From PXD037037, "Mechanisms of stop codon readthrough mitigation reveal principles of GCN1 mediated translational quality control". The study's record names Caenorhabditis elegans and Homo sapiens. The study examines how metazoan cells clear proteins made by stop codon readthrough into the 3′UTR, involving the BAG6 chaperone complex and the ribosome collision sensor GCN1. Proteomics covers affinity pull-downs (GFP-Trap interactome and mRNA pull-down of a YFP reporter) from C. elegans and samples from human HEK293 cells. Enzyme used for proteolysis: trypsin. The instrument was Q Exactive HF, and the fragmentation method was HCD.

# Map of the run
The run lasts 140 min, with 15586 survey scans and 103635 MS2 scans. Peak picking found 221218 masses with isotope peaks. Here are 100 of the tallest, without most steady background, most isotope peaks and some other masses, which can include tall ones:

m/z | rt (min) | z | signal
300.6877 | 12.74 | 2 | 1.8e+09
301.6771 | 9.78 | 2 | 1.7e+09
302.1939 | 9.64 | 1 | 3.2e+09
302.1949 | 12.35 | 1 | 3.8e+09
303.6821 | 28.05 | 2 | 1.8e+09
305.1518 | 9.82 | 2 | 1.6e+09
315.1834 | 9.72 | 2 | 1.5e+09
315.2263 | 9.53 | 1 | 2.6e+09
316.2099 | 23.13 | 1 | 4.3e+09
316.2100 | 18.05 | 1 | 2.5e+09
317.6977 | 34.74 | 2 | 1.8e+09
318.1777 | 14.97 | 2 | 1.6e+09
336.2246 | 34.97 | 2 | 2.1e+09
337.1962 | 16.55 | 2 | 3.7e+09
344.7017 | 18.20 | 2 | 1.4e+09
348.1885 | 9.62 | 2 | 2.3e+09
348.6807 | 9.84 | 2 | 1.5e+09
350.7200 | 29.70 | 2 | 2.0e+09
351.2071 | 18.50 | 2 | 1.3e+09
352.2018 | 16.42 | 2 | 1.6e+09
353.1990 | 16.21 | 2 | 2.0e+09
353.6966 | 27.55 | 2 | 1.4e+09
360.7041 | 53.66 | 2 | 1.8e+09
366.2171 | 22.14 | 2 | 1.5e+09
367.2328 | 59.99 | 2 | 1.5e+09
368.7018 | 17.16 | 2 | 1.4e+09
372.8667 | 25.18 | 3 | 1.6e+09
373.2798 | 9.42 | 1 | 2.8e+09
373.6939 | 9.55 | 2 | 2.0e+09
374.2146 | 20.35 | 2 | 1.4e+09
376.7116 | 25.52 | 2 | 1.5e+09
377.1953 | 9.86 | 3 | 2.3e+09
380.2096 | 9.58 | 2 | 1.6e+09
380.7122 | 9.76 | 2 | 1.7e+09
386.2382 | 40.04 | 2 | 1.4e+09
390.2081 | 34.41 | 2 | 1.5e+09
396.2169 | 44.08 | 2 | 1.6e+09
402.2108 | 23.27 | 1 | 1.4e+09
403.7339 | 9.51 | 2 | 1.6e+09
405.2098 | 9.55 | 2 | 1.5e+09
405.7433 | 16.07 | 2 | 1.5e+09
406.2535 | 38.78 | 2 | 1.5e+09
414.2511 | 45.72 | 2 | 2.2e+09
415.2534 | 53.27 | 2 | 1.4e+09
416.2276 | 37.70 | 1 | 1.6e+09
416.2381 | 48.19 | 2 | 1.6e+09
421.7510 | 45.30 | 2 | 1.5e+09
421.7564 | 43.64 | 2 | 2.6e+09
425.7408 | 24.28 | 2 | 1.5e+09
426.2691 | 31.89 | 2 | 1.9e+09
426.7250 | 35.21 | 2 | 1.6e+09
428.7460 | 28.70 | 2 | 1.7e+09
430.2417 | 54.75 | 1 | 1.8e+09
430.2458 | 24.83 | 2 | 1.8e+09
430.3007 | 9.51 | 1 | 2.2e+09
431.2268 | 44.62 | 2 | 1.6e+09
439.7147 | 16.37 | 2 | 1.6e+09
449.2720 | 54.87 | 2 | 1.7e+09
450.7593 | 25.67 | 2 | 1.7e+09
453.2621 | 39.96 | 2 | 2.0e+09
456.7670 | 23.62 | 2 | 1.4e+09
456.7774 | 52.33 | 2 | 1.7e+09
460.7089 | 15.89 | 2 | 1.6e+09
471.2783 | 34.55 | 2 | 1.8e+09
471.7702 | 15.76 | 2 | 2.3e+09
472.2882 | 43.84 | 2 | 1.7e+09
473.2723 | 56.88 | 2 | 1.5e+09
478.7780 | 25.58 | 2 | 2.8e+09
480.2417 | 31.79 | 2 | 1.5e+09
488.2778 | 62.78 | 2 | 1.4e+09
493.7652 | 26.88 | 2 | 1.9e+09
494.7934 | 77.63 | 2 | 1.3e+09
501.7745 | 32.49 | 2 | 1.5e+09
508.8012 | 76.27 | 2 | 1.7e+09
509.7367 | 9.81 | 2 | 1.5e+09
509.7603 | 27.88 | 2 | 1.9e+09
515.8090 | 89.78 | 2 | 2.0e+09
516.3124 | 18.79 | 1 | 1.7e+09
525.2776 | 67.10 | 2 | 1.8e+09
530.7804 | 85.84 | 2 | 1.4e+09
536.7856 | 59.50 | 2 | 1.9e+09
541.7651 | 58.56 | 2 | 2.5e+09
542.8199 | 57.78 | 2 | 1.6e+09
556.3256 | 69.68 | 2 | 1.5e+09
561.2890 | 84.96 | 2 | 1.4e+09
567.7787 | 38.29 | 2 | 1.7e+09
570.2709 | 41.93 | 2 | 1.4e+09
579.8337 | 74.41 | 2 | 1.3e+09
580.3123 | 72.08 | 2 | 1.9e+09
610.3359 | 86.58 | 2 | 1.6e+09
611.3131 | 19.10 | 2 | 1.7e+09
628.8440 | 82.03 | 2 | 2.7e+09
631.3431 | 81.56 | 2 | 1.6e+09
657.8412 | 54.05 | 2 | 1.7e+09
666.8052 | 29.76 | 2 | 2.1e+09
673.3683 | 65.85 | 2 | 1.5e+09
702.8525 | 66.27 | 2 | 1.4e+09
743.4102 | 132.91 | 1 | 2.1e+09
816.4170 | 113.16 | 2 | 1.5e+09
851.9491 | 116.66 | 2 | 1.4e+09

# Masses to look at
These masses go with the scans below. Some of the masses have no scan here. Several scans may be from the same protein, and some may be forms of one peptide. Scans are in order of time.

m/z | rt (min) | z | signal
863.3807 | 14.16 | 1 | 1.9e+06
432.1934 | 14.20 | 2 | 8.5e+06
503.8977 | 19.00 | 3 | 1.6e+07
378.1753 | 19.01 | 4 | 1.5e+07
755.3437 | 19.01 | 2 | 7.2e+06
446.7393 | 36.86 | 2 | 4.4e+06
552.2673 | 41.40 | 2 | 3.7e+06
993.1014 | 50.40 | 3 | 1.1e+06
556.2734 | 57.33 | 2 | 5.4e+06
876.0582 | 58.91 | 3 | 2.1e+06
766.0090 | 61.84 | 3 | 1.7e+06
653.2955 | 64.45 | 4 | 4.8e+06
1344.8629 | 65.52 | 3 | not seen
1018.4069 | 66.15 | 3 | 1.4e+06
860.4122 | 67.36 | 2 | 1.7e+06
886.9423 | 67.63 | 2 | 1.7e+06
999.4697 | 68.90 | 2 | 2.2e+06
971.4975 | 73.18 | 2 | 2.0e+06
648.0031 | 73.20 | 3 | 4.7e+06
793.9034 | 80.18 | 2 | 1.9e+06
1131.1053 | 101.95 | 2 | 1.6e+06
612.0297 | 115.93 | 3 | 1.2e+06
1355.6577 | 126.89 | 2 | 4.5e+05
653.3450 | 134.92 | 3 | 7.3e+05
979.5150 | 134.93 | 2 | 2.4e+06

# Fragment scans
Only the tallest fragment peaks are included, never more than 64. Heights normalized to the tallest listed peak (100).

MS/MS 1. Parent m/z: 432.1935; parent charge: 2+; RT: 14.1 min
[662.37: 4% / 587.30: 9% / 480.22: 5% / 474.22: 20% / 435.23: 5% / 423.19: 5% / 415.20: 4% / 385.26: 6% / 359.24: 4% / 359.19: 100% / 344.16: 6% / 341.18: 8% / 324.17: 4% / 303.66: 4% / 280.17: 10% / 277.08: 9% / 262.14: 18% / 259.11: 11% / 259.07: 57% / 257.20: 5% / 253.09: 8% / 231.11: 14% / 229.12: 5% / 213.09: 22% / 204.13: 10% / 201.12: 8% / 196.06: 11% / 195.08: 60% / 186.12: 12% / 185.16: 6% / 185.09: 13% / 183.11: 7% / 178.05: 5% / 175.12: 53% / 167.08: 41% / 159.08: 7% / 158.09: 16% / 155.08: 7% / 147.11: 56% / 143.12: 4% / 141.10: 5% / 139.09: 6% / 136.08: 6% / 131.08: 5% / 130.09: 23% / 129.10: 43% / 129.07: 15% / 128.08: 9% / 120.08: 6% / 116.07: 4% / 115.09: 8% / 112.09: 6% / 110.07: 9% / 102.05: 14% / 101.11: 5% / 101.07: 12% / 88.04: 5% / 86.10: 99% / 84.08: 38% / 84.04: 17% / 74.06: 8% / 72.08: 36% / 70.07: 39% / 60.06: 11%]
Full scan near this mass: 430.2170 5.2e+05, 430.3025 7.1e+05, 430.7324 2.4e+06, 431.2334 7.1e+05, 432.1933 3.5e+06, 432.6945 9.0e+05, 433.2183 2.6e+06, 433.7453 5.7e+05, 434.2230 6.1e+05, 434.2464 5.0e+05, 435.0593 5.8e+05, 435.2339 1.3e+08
Putative peptide: EM(ox)IDPDK (0.99)
From: Zinc finger protein 346 (ZNF346, Q9UL40, Homo sapiens)
Peak assignments:
* 147.11 = y1
* 262.14 = y2
* 359.19 = y3
* 474.22 = y4
* 587.30 = y5
* 277.08 = b2
* 129.10 = y1-H2O
* 130.09 = y1-NH3
* 341.18 = y3-H2O
* 213.09 = b2-CH4SO
* 259.07 = b2-H2O
* 102.05 = a1
* 423.19 = p-H2O(2+)
* 201.12 = internal ID-CO
* 229.12 = internal ID
* 70.07 = immonium P
* 84.04 = immonium E-H2O
* 84.08 = immonium K-NH3
* 86.10 = immonium L/I
* 88.04 = immonium D
* 101.11 = immonium K

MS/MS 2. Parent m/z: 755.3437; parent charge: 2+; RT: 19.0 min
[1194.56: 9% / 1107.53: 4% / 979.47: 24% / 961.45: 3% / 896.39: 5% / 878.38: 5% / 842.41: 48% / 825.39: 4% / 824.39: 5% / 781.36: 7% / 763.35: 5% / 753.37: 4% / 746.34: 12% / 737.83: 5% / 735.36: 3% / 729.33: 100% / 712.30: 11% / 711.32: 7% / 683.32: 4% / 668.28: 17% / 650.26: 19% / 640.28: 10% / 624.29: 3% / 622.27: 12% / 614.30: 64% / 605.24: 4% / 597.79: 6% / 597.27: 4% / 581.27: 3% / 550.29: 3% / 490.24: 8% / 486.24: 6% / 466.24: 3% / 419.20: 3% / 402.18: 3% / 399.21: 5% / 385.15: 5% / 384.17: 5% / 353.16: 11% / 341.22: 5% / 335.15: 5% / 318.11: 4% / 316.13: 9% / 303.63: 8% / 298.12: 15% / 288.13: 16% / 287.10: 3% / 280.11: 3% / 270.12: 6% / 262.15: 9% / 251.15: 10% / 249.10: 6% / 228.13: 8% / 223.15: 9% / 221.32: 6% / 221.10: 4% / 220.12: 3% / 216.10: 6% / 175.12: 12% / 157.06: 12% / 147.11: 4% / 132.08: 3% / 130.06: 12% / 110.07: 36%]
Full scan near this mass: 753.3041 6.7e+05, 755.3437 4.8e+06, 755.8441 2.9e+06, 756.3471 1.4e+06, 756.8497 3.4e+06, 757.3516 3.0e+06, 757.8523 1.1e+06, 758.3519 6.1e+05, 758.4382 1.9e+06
Putative peptide: EWSQHIN(deam)GASHSR (0.99)
From: Matrin-3 (MATR3, P43243, Homo sapiens)
Peak assignments:
* 175.12 = y1
* 262.15 = y2
* 399.21 = y3
* 486.24 = y4
* 614.30 = y6
* 729.33 = y7
* 842.41 = y8
* 979.47 = y9
* 490.24 = y9(2+)
* 1107.53 = y10
* 1194.56 = y11
* 597.79 = y11(2+)
* 316.13 = b2
* 668.28 = b5
* 781.36 = b6
* 896.39 = b7
* 597.27 = y6-NH3
* 711.32 = y7-H2O
* 712.30 = y7-NH3
* 824.39 = y8-H2O
* 825.39 = y8-NH3
* 961.45 = y9-H2O
* 298.12 = b2-H2O
* 385.15 = b3-H2O
* 650.26 = b5-H2O
* 763.35 = b6-H2O
* 878.38 = b7-H2O
* 288.13 = a2
* 640.28 = a5
* 753.37 = a6
* 746.34 = p-H2O(2+)
* 216.10 = internal SQ
* 223.15 = internal HI-CO
* 251.15 = internal HI
* 335.15 = internal SQH-H2O
* 353.16 = internal SQH
* 384.17 = internal WSQ-H2O
* 402.18 = internal WSQ
* 110.07 = immonium H

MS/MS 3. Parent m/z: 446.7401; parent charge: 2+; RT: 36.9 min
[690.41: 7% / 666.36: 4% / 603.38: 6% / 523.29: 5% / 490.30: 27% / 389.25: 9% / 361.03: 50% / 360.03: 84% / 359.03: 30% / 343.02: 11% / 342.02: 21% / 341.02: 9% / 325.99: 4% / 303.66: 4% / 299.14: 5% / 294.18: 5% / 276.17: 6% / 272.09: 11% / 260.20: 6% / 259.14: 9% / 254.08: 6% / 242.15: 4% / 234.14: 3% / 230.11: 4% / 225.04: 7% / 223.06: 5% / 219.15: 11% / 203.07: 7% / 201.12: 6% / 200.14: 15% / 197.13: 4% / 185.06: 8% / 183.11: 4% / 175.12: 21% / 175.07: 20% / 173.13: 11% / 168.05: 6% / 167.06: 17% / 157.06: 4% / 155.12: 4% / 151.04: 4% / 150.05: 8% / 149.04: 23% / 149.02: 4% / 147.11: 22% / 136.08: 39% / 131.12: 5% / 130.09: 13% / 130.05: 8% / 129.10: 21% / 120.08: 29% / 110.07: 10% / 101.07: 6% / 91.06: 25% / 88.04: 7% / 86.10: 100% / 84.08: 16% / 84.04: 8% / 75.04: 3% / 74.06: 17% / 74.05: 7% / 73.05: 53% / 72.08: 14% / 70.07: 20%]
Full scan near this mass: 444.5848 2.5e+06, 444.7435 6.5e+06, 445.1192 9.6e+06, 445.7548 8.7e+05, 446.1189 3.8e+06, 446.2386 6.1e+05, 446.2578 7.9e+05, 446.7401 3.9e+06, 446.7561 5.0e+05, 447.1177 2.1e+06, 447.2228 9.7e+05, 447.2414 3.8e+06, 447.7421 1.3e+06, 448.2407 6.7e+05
Putative peptide: DSSLTLTR (0.99)
From: U7 snRNA-associated Sm-like protein LSm11 (LSM11, P83369, Homo sapiens)
Peak assignments:
* 175.12 = y1
* 276.17 = y2
* 389.25 = y3
* 490.30 = y4
* 603.38 = y5
* 690.41 = y6
* 203.07 = b2
* 259.14 = y2-NH3
* 185.06 = b2-H2O
* 272.09 = b3-H2O
* 88.04 = a1
* 175.07 = a2
* 74.06 = immonium T
* 86.10 = immonium L/I

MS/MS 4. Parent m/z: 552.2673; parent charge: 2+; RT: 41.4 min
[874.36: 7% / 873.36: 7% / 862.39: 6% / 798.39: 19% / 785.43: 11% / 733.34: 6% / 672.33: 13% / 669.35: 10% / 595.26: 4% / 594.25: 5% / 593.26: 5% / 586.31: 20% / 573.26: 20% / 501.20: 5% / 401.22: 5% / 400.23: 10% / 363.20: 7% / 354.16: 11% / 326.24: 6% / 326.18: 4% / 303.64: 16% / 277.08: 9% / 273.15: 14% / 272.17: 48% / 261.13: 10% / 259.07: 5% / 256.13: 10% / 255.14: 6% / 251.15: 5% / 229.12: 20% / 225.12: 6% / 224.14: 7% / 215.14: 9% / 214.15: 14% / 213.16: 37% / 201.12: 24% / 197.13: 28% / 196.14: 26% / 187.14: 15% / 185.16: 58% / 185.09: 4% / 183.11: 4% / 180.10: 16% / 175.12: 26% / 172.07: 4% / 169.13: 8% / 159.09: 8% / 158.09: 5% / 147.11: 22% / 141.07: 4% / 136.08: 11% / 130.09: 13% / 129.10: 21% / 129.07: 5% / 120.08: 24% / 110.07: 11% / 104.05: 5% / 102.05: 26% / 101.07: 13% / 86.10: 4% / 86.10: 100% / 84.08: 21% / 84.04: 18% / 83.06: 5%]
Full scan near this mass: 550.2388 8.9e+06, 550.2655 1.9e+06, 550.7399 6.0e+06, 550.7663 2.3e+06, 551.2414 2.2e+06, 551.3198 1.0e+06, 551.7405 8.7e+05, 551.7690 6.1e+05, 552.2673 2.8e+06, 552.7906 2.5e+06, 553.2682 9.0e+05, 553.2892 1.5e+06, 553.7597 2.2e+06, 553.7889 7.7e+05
Putative peptide: QLEM(ox)WQPR (0.99)
From: Midasin (MDN1, Q9NU22, Homo sapiens)
Peak assignments:
* 175.12 = y1
* 272.17 = y2
* 400.23 = y3
* 586.31 = y4
* 733.34 = y5
* 862.39 = y6
* 158.09 = y1-NH3
* 255.14 = y2-NH3
* 669.35 = y5-CH4SO
* 798.39 = y6-CH4SO
* 224.14 = b2-H2O
* 225.12 = b2-NH3
* 354.16 = b3-NH3
* 501.20 = b4-NH3
* 101.07 = a1
* 214.15 = a2
* 84.04 = immonium E-H2O
* 86.10 = immonium L/I
* 102.05 = immonium E
* 104.05 = immonium M
* 159.09 = immonium W

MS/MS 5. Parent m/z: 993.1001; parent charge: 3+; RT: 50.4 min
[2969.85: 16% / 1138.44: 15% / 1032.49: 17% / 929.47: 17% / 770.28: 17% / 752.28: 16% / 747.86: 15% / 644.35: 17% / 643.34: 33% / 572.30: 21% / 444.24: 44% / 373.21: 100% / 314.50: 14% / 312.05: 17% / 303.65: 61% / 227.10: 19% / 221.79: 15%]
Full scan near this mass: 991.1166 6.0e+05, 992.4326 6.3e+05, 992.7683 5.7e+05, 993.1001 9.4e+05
Putative peptide: EHASC(cam)GQTGVENMQNTQAM(ox)ELAGAAPEK as its M+2 isotope (0.45); alternatively EHASC(cam)GQTGVENMQN(deam)TQAM(ox)ELAGAAPEK as its M+1 isotope (0.05); alternatively something unlisted (0.50)
Deamidation and a 13C precursor both add about 1 Da.
From: Midasin (MDN1, Q9NU22, Homo sapiens), if the peptide is right
Peak assignments (first sequence):
* 373.21 = y3
* 444.24 = y4
* 572.30 = y6
* 643.34 = y7
* 1032.49 = y10
* 770.28 = b7
* 752.28 = b7-H2O
* 1138.44 = b11-H2O
* 227.10 = internal PE

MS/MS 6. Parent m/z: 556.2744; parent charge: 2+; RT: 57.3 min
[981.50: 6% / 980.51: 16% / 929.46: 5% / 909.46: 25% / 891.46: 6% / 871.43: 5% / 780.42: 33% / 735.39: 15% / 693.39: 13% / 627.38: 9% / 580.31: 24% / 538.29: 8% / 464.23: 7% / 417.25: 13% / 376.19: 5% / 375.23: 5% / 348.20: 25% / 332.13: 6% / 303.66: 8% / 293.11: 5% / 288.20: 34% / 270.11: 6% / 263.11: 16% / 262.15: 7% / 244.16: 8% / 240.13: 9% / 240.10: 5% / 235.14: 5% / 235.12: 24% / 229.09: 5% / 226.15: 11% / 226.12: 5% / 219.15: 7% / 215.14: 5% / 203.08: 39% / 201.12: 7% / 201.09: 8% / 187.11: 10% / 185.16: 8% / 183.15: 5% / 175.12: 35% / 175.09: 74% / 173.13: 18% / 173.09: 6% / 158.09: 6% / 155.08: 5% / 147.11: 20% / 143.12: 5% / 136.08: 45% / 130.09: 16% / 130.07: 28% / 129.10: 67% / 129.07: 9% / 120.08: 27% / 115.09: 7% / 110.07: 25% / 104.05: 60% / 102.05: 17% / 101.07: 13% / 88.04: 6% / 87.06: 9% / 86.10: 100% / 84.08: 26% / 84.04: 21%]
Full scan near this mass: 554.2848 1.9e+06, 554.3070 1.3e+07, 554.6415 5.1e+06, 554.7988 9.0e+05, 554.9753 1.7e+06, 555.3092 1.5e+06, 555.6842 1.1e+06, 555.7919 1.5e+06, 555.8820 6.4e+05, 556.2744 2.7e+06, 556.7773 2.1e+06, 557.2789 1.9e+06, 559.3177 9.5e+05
Putative peptide: MAESLYEIR (0.99)
From: Transmembrane 9 superfamily member 1 (TM9SF1, O15321, Homo sapiens)
Peak assignments:
* 175.12 = y1
* 288.20 = y2
* 417.25 = y3
* 580.31 = y4
* 693.39 = y5
* 780.42 = y6
* 909.46 = y7
* 980.51 = y8
* 203.08 = b2
* 332.13 = b3
* 158.09 = y1-NH3
* 891.46 = y7-H2O
* 175.09 = a2
* 173.09 = internal AE-CO
* 173.13 = internal SL-CO
* 201.09 = internal AE
* 201.12 = internal SL
* 293.11 = internal YE
* 84.04 = immonium E-H2O
* 86.10 = immonium L/I
* 102.05 = immonium E
* 104.05 = immonium M
* 136.08 = immonium Y

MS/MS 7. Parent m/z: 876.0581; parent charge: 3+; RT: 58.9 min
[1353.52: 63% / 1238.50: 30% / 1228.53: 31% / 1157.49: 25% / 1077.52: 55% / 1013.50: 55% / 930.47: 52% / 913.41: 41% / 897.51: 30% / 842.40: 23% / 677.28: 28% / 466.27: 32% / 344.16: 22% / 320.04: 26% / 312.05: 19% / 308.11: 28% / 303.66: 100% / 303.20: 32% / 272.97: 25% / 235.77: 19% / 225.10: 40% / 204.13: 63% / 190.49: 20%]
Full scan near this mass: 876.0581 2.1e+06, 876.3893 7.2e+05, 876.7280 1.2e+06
Putative peptide: FC(cam)SLC(cam)HATFNDPVM(ox)AQQHYVGK (0.90)
From: Zinc finger protein 346 (ZNF346, Q9UL40, Homo sapiens)
Peak assignments:
* 204.13 = y2
* 303.20 = y3
* 466.27 = y4
* 930.47 = y8
* 1077.52 = y9
* 308.11 = b2
* 1238.50 = b10
* 1353.52 = b11
* 677.28 = b11(2+)
* 842.40 = y7-NH3

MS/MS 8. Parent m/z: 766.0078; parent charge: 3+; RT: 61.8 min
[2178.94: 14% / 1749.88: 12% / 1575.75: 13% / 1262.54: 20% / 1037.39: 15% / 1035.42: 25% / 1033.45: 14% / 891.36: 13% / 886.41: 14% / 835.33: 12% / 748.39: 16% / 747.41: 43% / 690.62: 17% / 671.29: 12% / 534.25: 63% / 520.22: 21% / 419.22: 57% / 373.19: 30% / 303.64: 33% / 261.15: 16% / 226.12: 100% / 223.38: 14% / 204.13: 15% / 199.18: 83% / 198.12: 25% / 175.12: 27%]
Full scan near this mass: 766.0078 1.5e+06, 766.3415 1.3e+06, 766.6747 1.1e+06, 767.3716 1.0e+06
Putative peptide: IIPQFM(ox)C(cam)QGGDFTNHN(deam)GTGGK (0.85); alternatively something unlisted (0.15)
From: Peptidyl-prolyl cis-trans isomerase E (PPIE, Q9UNP9, Homo sapiens)
Peak assignments:
* 204.13 = y2
* 261.15 = y3
* 419.22 = y5
* 534.25 = y6
* 886.41 = y9
* 1033.45 = y10
* 1262.54 = y13
* 1035.42 = y19(2+)
* 690.62 = y19(3+)
* 199.18 = a2
* 198.12 = internal PQ-CO
* 226.12 = internal PQ
* 373.19 = internal PQF
* 520.22 = internal PQFM(ox)

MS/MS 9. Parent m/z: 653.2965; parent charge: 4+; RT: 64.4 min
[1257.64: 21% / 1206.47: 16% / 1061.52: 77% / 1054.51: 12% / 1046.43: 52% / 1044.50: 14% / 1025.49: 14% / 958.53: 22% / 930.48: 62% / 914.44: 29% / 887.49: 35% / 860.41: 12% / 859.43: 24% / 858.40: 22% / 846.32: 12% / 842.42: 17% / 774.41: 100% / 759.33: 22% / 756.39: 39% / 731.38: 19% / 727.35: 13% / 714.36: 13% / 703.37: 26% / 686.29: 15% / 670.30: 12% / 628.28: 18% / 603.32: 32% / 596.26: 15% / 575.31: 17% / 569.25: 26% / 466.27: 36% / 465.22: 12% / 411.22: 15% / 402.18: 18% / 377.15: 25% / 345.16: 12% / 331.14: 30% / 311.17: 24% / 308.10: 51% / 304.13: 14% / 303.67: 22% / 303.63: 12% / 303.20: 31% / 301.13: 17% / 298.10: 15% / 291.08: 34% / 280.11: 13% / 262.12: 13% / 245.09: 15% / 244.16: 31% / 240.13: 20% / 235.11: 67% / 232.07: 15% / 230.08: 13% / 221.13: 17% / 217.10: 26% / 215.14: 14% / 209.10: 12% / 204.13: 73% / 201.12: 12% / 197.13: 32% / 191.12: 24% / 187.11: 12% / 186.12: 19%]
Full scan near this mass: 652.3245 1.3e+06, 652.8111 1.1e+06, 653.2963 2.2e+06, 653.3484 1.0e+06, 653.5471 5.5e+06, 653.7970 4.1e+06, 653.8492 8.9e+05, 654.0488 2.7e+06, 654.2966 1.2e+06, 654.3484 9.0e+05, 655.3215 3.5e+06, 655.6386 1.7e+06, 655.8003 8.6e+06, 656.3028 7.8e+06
Compared with scan 7, the neutral mass is about 16.00 Da lighter. Shared peaks include scan 7's b2, y2, y3, y4 and y8. Shifted by that mass: that scan's y9 to 1061.52.
Putative peptide: FC(cam)SLC(cam)HATFNDPVMAQQHYVGK (0.90)
From: Zinc finger protein 346 (ZNF346, Q9UL40, Homo sapiens)
Peak assignments:
* 204.13 = y2
* 303.20 = y3
* 466.27 = y4
* 603.32 = y5
* 731.38 = y6
* 859.43 = y7
* 930.48 = y8
* 1061.52 = y9
* 1257.64 = y11
* 308.10 = b2
* 186.12 = y2-H2O
* 187.11 = y2-NH3
* 714.36 = y6-NH3
* 842.42 = y7-NH3
* 1044.50 = y9-NH3
* 280.11 = a2
* 331.14 = internal MAQ
* 377.15 = internal FND
* 465.22 = internal AQQH

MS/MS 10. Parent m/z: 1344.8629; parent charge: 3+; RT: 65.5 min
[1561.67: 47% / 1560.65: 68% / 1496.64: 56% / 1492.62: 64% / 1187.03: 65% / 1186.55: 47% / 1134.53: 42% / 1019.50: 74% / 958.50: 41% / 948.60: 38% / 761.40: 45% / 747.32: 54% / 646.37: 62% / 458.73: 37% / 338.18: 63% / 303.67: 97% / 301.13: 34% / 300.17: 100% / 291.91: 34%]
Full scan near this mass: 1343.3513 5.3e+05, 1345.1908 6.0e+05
Putative peptide: LWGDDDEEEDEEEEDNKTEETGPGM(ox)DEEDSELVAK as its M+3 isotope (0.35); alternatively LWGDDDEEEDEEEEDN(deam)KTEETGPGM(ox)DEEDSELVAK as its M+2 isotope (0.15); alternatively LWGDDDEEEDEEEEDNKTEETGP(ox)GMDEEDSELVAK as its M+3 isotope (0.10); alternatively something unlisted (0.40)
From: Midasin (MDN1, Q9NU22, Homo sapiens), if the peptide is right
Peak assignments (first sequence):
* 646.37 = y6
* 761.40 = y7
* 1019.50 = y9
* 1134.53 = y10
* 1492.62 = y14
* 300.17 = b2

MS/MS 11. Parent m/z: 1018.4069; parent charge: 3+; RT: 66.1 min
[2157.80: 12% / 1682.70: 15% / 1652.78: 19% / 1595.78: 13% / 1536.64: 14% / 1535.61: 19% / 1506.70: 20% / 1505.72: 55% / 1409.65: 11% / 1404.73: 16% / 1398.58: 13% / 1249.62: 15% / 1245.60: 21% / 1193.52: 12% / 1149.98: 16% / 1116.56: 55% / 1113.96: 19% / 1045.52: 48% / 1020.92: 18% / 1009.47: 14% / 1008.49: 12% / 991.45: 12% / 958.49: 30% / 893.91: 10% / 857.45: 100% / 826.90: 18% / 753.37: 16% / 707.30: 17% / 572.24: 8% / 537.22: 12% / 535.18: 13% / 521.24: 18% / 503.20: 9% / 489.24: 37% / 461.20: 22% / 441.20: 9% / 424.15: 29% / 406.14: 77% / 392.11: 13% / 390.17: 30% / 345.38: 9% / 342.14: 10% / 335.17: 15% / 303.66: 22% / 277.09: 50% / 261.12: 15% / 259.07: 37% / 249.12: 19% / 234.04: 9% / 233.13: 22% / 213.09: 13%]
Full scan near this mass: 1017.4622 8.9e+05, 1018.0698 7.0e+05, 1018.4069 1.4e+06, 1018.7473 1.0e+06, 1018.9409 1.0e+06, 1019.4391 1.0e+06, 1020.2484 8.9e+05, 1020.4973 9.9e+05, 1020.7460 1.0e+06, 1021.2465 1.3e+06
Putative peptide: EFM(ox)EDSAGEGATEFHDYEGGGIGEGEGMK as its M+1 isotope (0.90)
From: Midasin (MDN1, Q9NU22, Homo sapiens)
Peak assignments:
* 335.17 = y3
* 521.24 = y5
* 261.12 = y5(2+)
* 707.30 = y7
* 991.45 = y11
* 1398.58 = y14
* 1682.70 = y16
* 1020.92 = y20(2+)
* 1113.96 = y22(2+)
* 424.15 = b3
* 406.14 = b3-H2O
* 535.18 = b4-H2O
* 2157.80 = b20-H2O
* 249.12 = a2
* 392.11 = internal M(ox)ED

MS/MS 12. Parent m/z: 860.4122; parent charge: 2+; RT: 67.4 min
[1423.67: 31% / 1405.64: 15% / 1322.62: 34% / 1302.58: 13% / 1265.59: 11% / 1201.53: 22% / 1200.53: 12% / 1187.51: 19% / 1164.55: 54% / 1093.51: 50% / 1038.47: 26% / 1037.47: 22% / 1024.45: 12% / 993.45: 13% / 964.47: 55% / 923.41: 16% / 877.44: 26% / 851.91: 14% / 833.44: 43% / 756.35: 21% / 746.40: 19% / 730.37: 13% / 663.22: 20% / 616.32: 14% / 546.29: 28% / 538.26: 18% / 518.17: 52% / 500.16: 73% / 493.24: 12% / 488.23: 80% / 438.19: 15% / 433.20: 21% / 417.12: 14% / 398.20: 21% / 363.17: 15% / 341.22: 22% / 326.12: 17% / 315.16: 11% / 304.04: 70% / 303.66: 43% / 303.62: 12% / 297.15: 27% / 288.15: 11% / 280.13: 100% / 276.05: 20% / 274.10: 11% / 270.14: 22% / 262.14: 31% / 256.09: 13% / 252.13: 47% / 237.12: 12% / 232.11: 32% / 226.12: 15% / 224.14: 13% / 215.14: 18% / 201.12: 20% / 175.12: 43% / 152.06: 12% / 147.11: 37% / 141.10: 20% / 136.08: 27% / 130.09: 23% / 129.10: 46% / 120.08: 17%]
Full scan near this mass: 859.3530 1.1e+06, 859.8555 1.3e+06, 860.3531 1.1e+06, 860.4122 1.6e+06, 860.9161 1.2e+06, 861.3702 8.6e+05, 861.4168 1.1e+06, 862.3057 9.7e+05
Putative peptide: KPENSAESNTEETKR (0.90)
From: Protein SAAL1 (SAAL1, Q96ER3, Homo sapiens)
Peak assignments:
* 175.12 = y1
* 877.44 = y7
* 964.47 = y8
* 1093.51 = y9
* 1164.55 = y10
* 756.35 = b7
* 1187.51 = b11
* 538.26 = b5-H2O

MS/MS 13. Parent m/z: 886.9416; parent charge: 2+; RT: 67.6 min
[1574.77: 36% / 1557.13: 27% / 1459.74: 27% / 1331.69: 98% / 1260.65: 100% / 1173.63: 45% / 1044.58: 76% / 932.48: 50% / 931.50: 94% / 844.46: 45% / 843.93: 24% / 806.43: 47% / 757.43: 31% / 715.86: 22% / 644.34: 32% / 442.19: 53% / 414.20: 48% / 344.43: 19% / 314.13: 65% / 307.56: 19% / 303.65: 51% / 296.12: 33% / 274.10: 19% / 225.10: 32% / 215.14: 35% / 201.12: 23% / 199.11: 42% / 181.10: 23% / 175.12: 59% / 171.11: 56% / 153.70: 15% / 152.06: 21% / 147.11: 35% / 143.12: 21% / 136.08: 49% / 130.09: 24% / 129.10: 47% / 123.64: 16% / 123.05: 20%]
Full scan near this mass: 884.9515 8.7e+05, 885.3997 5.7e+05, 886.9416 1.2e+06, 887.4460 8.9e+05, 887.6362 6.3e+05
Putative peptide: PTDGAASELSSIQNLNR (0.99)
From: Midasin (MDN1, Q9NU22, Homo sapiens)
Peak assignments:
* 175.12 = y1
* 644.34 = y5
* 757.43 = y6
* 844.46 = y7
* 931.50 = y8
* 1044.58 = y9
* 1173.63 = y10
* 1260.65 = y11
* 1331.69 = y12
* 1459.74 = y14
* 1574.77 = y15
* 199.11 = b2
* 314.13 = b3
* 442.19 = b5
* 181.10 = b2-H2O
* 296.12 = b3-H2O
* 171.11 = a2
* 414.20 = a5
* 201.12 = internal LS
* 274.10 = internal TDG

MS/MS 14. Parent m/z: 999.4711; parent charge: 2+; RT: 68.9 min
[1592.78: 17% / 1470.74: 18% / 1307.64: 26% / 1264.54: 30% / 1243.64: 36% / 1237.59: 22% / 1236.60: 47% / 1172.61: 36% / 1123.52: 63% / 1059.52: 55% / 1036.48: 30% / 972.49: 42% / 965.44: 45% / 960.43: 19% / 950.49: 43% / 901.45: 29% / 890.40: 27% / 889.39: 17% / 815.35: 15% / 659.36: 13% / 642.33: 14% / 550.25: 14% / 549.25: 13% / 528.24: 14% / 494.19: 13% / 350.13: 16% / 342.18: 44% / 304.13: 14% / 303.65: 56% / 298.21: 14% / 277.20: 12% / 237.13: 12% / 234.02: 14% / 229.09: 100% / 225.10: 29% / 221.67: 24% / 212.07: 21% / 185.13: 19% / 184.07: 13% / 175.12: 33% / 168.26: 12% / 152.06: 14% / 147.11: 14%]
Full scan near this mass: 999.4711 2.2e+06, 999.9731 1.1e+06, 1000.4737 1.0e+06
Putative peptide: NNIADYALSAGTTAM(ox)NAQR (0.99)
From: Midasin (MDN1, Q9NU22, Homo sapiens)
Peak assignments:
* 175.12 = y1
* 965.44 = y9
* 1036.48 = y10
* 1123.52 = y11
* 1236.60 = y12
* 1307.64 = y13
* 229.09 = b2
* 342.18 = b3
* 528.24 = b5
* 642.33 = y6-CH4SO
* 901.45 = y9-CH4SO
* 972.49 = y10-CH4SO
* 1059.52 = y11-CH4SO
* 1172.61 = y12-CH4SO
* 1243.64 = y13-CH4SO
* 212.07 = b2-NH3
* 350.13 = internal ADY

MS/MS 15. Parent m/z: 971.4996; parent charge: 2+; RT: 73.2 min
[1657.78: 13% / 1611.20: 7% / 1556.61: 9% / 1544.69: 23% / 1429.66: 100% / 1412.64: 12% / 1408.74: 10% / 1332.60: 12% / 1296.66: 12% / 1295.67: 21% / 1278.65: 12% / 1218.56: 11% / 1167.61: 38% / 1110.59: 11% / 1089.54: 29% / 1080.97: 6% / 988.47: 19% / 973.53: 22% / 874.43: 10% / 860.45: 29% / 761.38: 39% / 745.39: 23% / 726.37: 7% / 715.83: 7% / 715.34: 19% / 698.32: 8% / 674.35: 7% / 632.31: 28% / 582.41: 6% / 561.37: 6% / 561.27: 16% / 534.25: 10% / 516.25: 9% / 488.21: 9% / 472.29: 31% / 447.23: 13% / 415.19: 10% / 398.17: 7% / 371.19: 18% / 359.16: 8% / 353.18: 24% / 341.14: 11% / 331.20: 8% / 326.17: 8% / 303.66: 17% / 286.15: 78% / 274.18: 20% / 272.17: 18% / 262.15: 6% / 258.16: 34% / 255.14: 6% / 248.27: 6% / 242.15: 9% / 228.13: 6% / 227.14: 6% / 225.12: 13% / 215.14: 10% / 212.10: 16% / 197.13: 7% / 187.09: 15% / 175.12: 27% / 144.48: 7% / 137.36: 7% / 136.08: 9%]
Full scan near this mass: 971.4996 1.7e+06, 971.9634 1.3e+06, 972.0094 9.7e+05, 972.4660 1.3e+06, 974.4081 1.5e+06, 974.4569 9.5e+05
Putative peptide: ELQYLQGHLVSSDLSPR (0.99)
From: Midasin (MDN1, Q9NU22, Homo sapiens)
Peak assignments:
* 175.12 = y1
* 272.17 = y2
* 472.29 = y4
* 674.35 = y6
* 761.38 = y7
* 860.45 = y8
* 973.53 = y9
* 1110.59 = y10
* 1167.61 = y11
* 1295.67 = y12
* 1408.74 = y13
* 371.19 = b3
* 534.25 = b4
* 1278.65 = y12-NH3
* 225.12 = b2-H2O
* 353.18 = b3-H2O
* 516.25 = b4-H2O
* 215.14 = a2
* 136.08 = immonium Y
Apparently also in the isolation window: VWLDPNETNEIANANSR, 2+, precursor 971.96. Ions: y2 262.15, b2 286.15, y4 447.23, y5 561.27, y6 632.31, y7 745.39, y13 1429.66, y14 1544.69, y15 1657.78

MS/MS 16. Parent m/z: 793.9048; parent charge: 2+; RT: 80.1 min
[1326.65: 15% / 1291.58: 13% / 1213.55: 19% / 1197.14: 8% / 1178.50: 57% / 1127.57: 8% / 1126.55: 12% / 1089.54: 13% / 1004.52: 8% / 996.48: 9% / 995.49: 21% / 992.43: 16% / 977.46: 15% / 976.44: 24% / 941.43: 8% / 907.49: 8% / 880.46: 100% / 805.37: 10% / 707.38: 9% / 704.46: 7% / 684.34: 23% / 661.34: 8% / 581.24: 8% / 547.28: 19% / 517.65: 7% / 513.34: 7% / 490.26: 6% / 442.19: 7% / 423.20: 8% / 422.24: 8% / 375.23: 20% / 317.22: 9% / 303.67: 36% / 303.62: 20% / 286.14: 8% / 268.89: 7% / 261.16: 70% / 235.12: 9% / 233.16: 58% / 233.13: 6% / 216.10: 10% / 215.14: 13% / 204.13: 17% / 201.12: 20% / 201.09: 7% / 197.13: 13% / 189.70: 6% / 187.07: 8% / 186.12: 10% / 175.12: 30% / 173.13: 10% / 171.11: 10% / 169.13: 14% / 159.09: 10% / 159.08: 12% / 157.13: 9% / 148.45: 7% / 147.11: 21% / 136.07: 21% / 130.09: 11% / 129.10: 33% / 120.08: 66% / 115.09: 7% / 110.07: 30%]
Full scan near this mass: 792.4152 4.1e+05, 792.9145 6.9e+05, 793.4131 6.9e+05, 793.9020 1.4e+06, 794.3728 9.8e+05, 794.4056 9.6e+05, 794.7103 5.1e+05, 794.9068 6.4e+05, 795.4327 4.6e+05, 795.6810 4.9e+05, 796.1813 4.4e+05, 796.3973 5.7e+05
Putative peptide: LFLSMDPVHGDISR (0.99)
From: Midasin (MDN1, Q9NU22, Homo sapiens)
Peak assignments:
* 175.12 = y1
* 375.23 = y3
* 490.26 = y4
* 547.28 = y5
* 684.34 = y6
* 880.46 = y8
* 995.49 = y9
* 1126.55 = y10
* 1213.55 = y11
* 1326.65 = y12
* 261.16 = b2
* 977.46 = y9-H2O
* 233.16 = a2
* 169.13 = internal PV-CO
* 173.13 = internal LS-CO
* 197.13 = internal PV
* 201.12 = internal LS
* 286.14 = internal GDI
* 423.20 = internal HGDI
* 110.07 = immonium H
* 120.08 = immonium F

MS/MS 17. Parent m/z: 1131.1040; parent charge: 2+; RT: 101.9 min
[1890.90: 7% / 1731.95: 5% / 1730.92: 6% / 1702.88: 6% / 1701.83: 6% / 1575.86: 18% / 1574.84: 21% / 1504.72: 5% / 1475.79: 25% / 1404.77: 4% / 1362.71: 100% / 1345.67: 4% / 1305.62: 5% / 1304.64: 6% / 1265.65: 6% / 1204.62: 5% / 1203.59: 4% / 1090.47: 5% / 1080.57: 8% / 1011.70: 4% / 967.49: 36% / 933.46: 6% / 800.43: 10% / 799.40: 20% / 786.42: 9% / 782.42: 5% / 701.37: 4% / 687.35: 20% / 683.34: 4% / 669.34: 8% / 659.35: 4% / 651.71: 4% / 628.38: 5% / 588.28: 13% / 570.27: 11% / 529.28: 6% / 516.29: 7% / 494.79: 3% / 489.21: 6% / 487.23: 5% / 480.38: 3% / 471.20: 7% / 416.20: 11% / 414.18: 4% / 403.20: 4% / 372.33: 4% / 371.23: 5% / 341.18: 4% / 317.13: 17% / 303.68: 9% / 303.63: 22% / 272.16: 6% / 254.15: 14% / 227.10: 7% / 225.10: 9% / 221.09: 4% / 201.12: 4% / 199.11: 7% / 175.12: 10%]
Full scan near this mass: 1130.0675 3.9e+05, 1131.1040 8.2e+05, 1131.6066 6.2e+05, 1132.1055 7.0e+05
Putative peptide: VTAVC(cam)GVVLPGQLPAPGELGGNR (0.99)
From: Midasin (MDN1, Q9NU22, Homo sapiens)
Peak assignments:
* 175.12 = y1
* 403.20 = y4
* 516.29 = y5
* 799.40 = y8
* 967.49 = y10
* 1080.57 = y11
* 1265.65 = y13
* 1362.71 = y14
* 1475.79 = y15
* 1574.84 = y16
* 1730.92 = y18
* 201.12 = b2
* 272.16 = b3
* 371.23 = b4
* 588.28 = b6
* 687.35 = b7
* 786.42 = b8
* 1345.67 = y14-NH3
* 254.15 = b3-H2O
* 570.27 = b6-H2O
* 669.34 = b7-H2O
* 659.35 = a7
* 317.13 = internal VC(cam)G
* 416.20 = internal VC(cam)GV

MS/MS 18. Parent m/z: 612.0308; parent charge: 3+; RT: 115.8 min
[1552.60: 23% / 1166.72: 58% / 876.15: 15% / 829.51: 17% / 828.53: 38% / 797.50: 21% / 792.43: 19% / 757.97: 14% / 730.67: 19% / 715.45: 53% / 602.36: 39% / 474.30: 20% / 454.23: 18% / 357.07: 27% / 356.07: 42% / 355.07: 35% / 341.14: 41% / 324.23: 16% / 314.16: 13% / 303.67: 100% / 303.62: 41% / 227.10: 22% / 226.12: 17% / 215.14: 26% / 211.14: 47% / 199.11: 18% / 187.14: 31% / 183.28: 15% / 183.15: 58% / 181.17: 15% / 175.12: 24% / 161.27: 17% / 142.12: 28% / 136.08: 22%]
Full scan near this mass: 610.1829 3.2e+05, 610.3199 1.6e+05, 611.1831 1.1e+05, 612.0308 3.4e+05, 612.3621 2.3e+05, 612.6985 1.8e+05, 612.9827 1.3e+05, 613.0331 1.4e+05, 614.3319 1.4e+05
Putative peptide: ITPENLPQILLQLK(cm)R (0.75); alternatively something unlisted (0.25)
From: Matrin-3 (MATR3, P43243, Homo sapiens), if the peptide is right
Peak assignments:
* 175.12 = y1
* 474.30 = y3
* 602.36 = y4
* 715.45 = y5
* 828.53 = y6
* 1166.72 = y9
* 215.14 = b2
* 187.14 = a2
* 341.14 = internal PEN
* 454.23 = internal PENL

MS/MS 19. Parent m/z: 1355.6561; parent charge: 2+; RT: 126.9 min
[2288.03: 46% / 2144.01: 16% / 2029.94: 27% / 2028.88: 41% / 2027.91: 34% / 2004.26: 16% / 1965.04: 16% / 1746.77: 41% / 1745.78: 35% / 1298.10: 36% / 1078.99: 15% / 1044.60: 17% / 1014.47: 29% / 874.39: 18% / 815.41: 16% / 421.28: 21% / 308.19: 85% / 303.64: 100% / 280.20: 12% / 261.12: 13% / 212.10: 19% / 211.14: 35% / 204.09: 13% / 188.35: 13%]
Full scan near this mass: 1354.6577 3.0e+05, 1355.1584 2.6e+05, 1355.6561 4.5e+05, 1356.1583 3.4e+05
Putative peptide: LPPIPYPNAPC(cam)FNNVAEYESFLR as its M+2 isotope (0.90)
From: U7 snRNA-associated Sm-like protein LSm11 (LSM11, P83369, Homo sapiens)
Peak assignments:
* 1745.78 = y14
* 2027.91 = y17
* 1014.47 = y17(2+)
* 2288.03 = y19
* 1298.10 = y22(2+)
* 211.14 = b2
* 308.19 = b3
* 421.28 = b4
* 280.20 = a3
* 212.10 = internal PN
* 1746.77 = y14 isotope

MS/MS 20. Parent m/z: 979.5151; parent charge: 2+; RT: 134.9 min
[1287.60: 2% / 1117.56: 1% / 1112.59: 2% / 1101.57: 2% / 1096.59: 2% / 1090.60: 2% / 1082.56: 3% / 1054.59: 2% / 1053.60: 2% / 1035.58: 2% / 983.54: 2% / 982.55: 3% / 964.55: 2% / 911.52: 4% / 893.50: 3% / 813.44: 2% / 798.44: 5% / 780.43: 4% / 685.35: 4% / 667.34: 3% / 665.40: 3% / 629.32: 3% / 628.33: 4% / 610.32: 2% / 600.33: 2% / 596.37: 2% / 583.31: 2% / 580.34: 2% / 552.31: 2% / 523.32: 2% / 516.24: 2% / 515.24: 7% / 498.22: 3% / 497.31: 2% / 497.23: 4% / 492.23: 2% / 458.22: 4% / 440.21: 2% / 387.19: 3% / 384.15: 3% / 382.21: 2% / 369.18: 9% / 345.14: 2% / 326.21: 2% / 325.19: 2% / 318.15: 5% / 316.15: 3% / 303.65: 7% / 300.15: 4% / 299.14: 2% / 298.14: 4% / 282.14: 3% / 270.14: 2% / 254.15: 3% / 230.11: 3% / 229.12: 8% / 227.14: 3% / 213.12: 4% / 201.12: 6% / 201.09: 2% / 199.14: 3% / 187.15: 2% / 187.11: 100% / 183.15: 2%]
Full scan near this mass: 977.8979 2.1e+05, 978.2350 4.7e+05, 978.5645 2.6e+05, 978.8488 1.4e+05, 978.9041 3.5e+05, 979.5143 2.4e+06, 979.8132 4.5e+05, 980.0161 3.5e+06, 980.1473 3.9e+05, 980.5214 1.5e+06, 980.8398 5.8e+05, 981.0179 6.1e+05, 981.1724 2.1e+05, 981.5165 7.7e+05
Putative peptide: DLSAAGIGLLAAATQSLSMPA (0.99)
From: Matrin-3 (MATR3, P43243, Homo sapiens)
Peak assignments:
* 187.11 = y2
* 318.15 = y3
* 229.12 = b2
* 316.15 = b3
* 387.19 = b4
* 458.22 = b5
* 515.24 = b6
* 628.33 = b7
* 685.35 = b8
* 798.44 = b9
* 911.52 = b10
* 982.55 = b11
* 1053.60 = b12
* 298.14 = b3-H2O
* 369.18 = b4-H2O
* 440.21 = b5-H2O
* 497.23 = b6-H2O
* 610.32 = b7-H2O
* 667.34 = b8-H2O
* 780.43 = b9-H2O
* 893.50 = b10-H2O
* 964.55 = b11-H2O
* 1035.58 = b12-H2O
* 201.12 = a2
* 600.33 = a7
* 230.11 = internal TQ

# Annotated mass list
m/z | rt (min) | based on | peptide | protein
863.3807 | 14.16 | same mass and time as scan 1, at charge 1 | EM(ox)IDPDK | ZNF346
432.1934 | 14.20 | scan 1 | EM(ox)IDPDK | ZNF346
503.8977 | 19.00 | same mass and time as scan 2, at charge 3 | EWSQHIN(deam)GASHSR | MATR3
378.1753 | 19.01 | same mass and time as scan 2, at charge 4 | EWSQHIN(deam)GASHSR | MATR3
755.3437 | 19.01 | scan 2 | EWSQHIN(deam)GASHSR | MATR3
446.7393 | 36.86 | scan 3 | DSSLTLTR | LSM11
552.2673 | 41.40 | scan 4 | QLEM(ox)WQPR | MDN1
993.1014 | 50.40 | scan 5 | EHASC(cam)GQTGVENMQNTQAM(ox)ELAGAAPEK as its M+2 isotope (only a guess) | MDN1, if the peptide is right
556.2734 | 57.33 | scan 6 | MAESLYEIR | TM9SF1
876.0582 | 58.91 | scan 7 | FC(cam)SLC(cam)HATFNDPVM(ox)AQQHYVGK | ZNF346
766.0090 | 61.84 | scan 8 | IIPQFM(ox)C(cam)QGGDFTNHN(deam)GTGGK | PPIE
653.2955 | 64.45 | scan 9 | FC(cam)SLC(cam)HATFNDPVMAQQHYVGK | ZNF346
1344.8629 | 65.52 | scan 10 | LWGDDDEEEDEEEEDNKTEETGPGM(ox)DEEDSELVAK as its M+3 isotope (only a guess) | MDN1, if the peptide is right
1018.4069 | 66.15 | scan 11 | EFM(ox)EDSAGEGATEFHDYEGGGIGEGEGMK as its M+1 isotope | MDN1
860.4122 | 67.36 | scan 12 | KPENSAESNTEETKR | SAAL1
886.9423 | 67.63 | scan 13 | PTDGAASELSSIQNLNR | MDN1
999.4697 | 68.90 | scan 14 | NNIADYALSAGTTAM(ox)NAQR | MDN1
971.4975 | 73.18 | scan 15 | ELQYLQGHLVSSDLSPR | MDN1
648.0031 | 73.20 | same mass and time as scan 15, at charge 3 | ELQYLQGHLVSSDLSPR | MDN1
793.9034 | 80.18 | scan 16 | LFLSMDPVHGDISR | MDN1
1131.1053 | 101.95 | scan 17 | VTAVC(cam)GVVLPGQLPAPGELGGNR | MDN1
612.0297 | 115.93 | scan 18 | ITPENLPQILLQLK(cm)R (uncertain) | MATR3, if the peptide is right
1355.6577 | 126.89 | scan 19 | LPPIPYPNAPC(cam)FNNVAEYESFLR as its M+2 isotope | LSM11
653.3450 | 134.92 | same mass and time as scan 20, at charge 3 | DLSAAGIGLLAAATQSLSMPA | MATR3
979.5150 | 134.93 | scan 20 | DLSAAGIGLLAAATQSLSMPA | MATR3

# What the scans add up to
- Scans 1, 7 and 9: 2 peptides of Zinc finger protein 346 (ZNF346, Q9UL40, Homo sapiens). These scans cover residues 179-207 of its 294 residues.
- Scans 2 and 20: 2 peptides of Matrin-3 (MATR3, P43243, Homo sapiens). These scans cover residues 20-40 and 305-317 of its 847 residues. Scan 18 may belong here too.
- Scans 3 and 19: 2 peptides of U7 snRNA-associated Sm-like protein LSm11 (LSM11, P83369, Homo sapiens). These scans cover residues 42-64 and 217-224 of its 360 residues.
- Scans 4, 11, 13, 14, 15, 16 and 17: 7 peptides of Midasin (MDN1, Q9NU22, Homo sapiens). These scans cover residues 250-289, 1720-1738, 2288-2301, 4004-4020, 4659-4687 and 5291-5298 of its 5596 residues. Scans 5 and 10 may belong here too.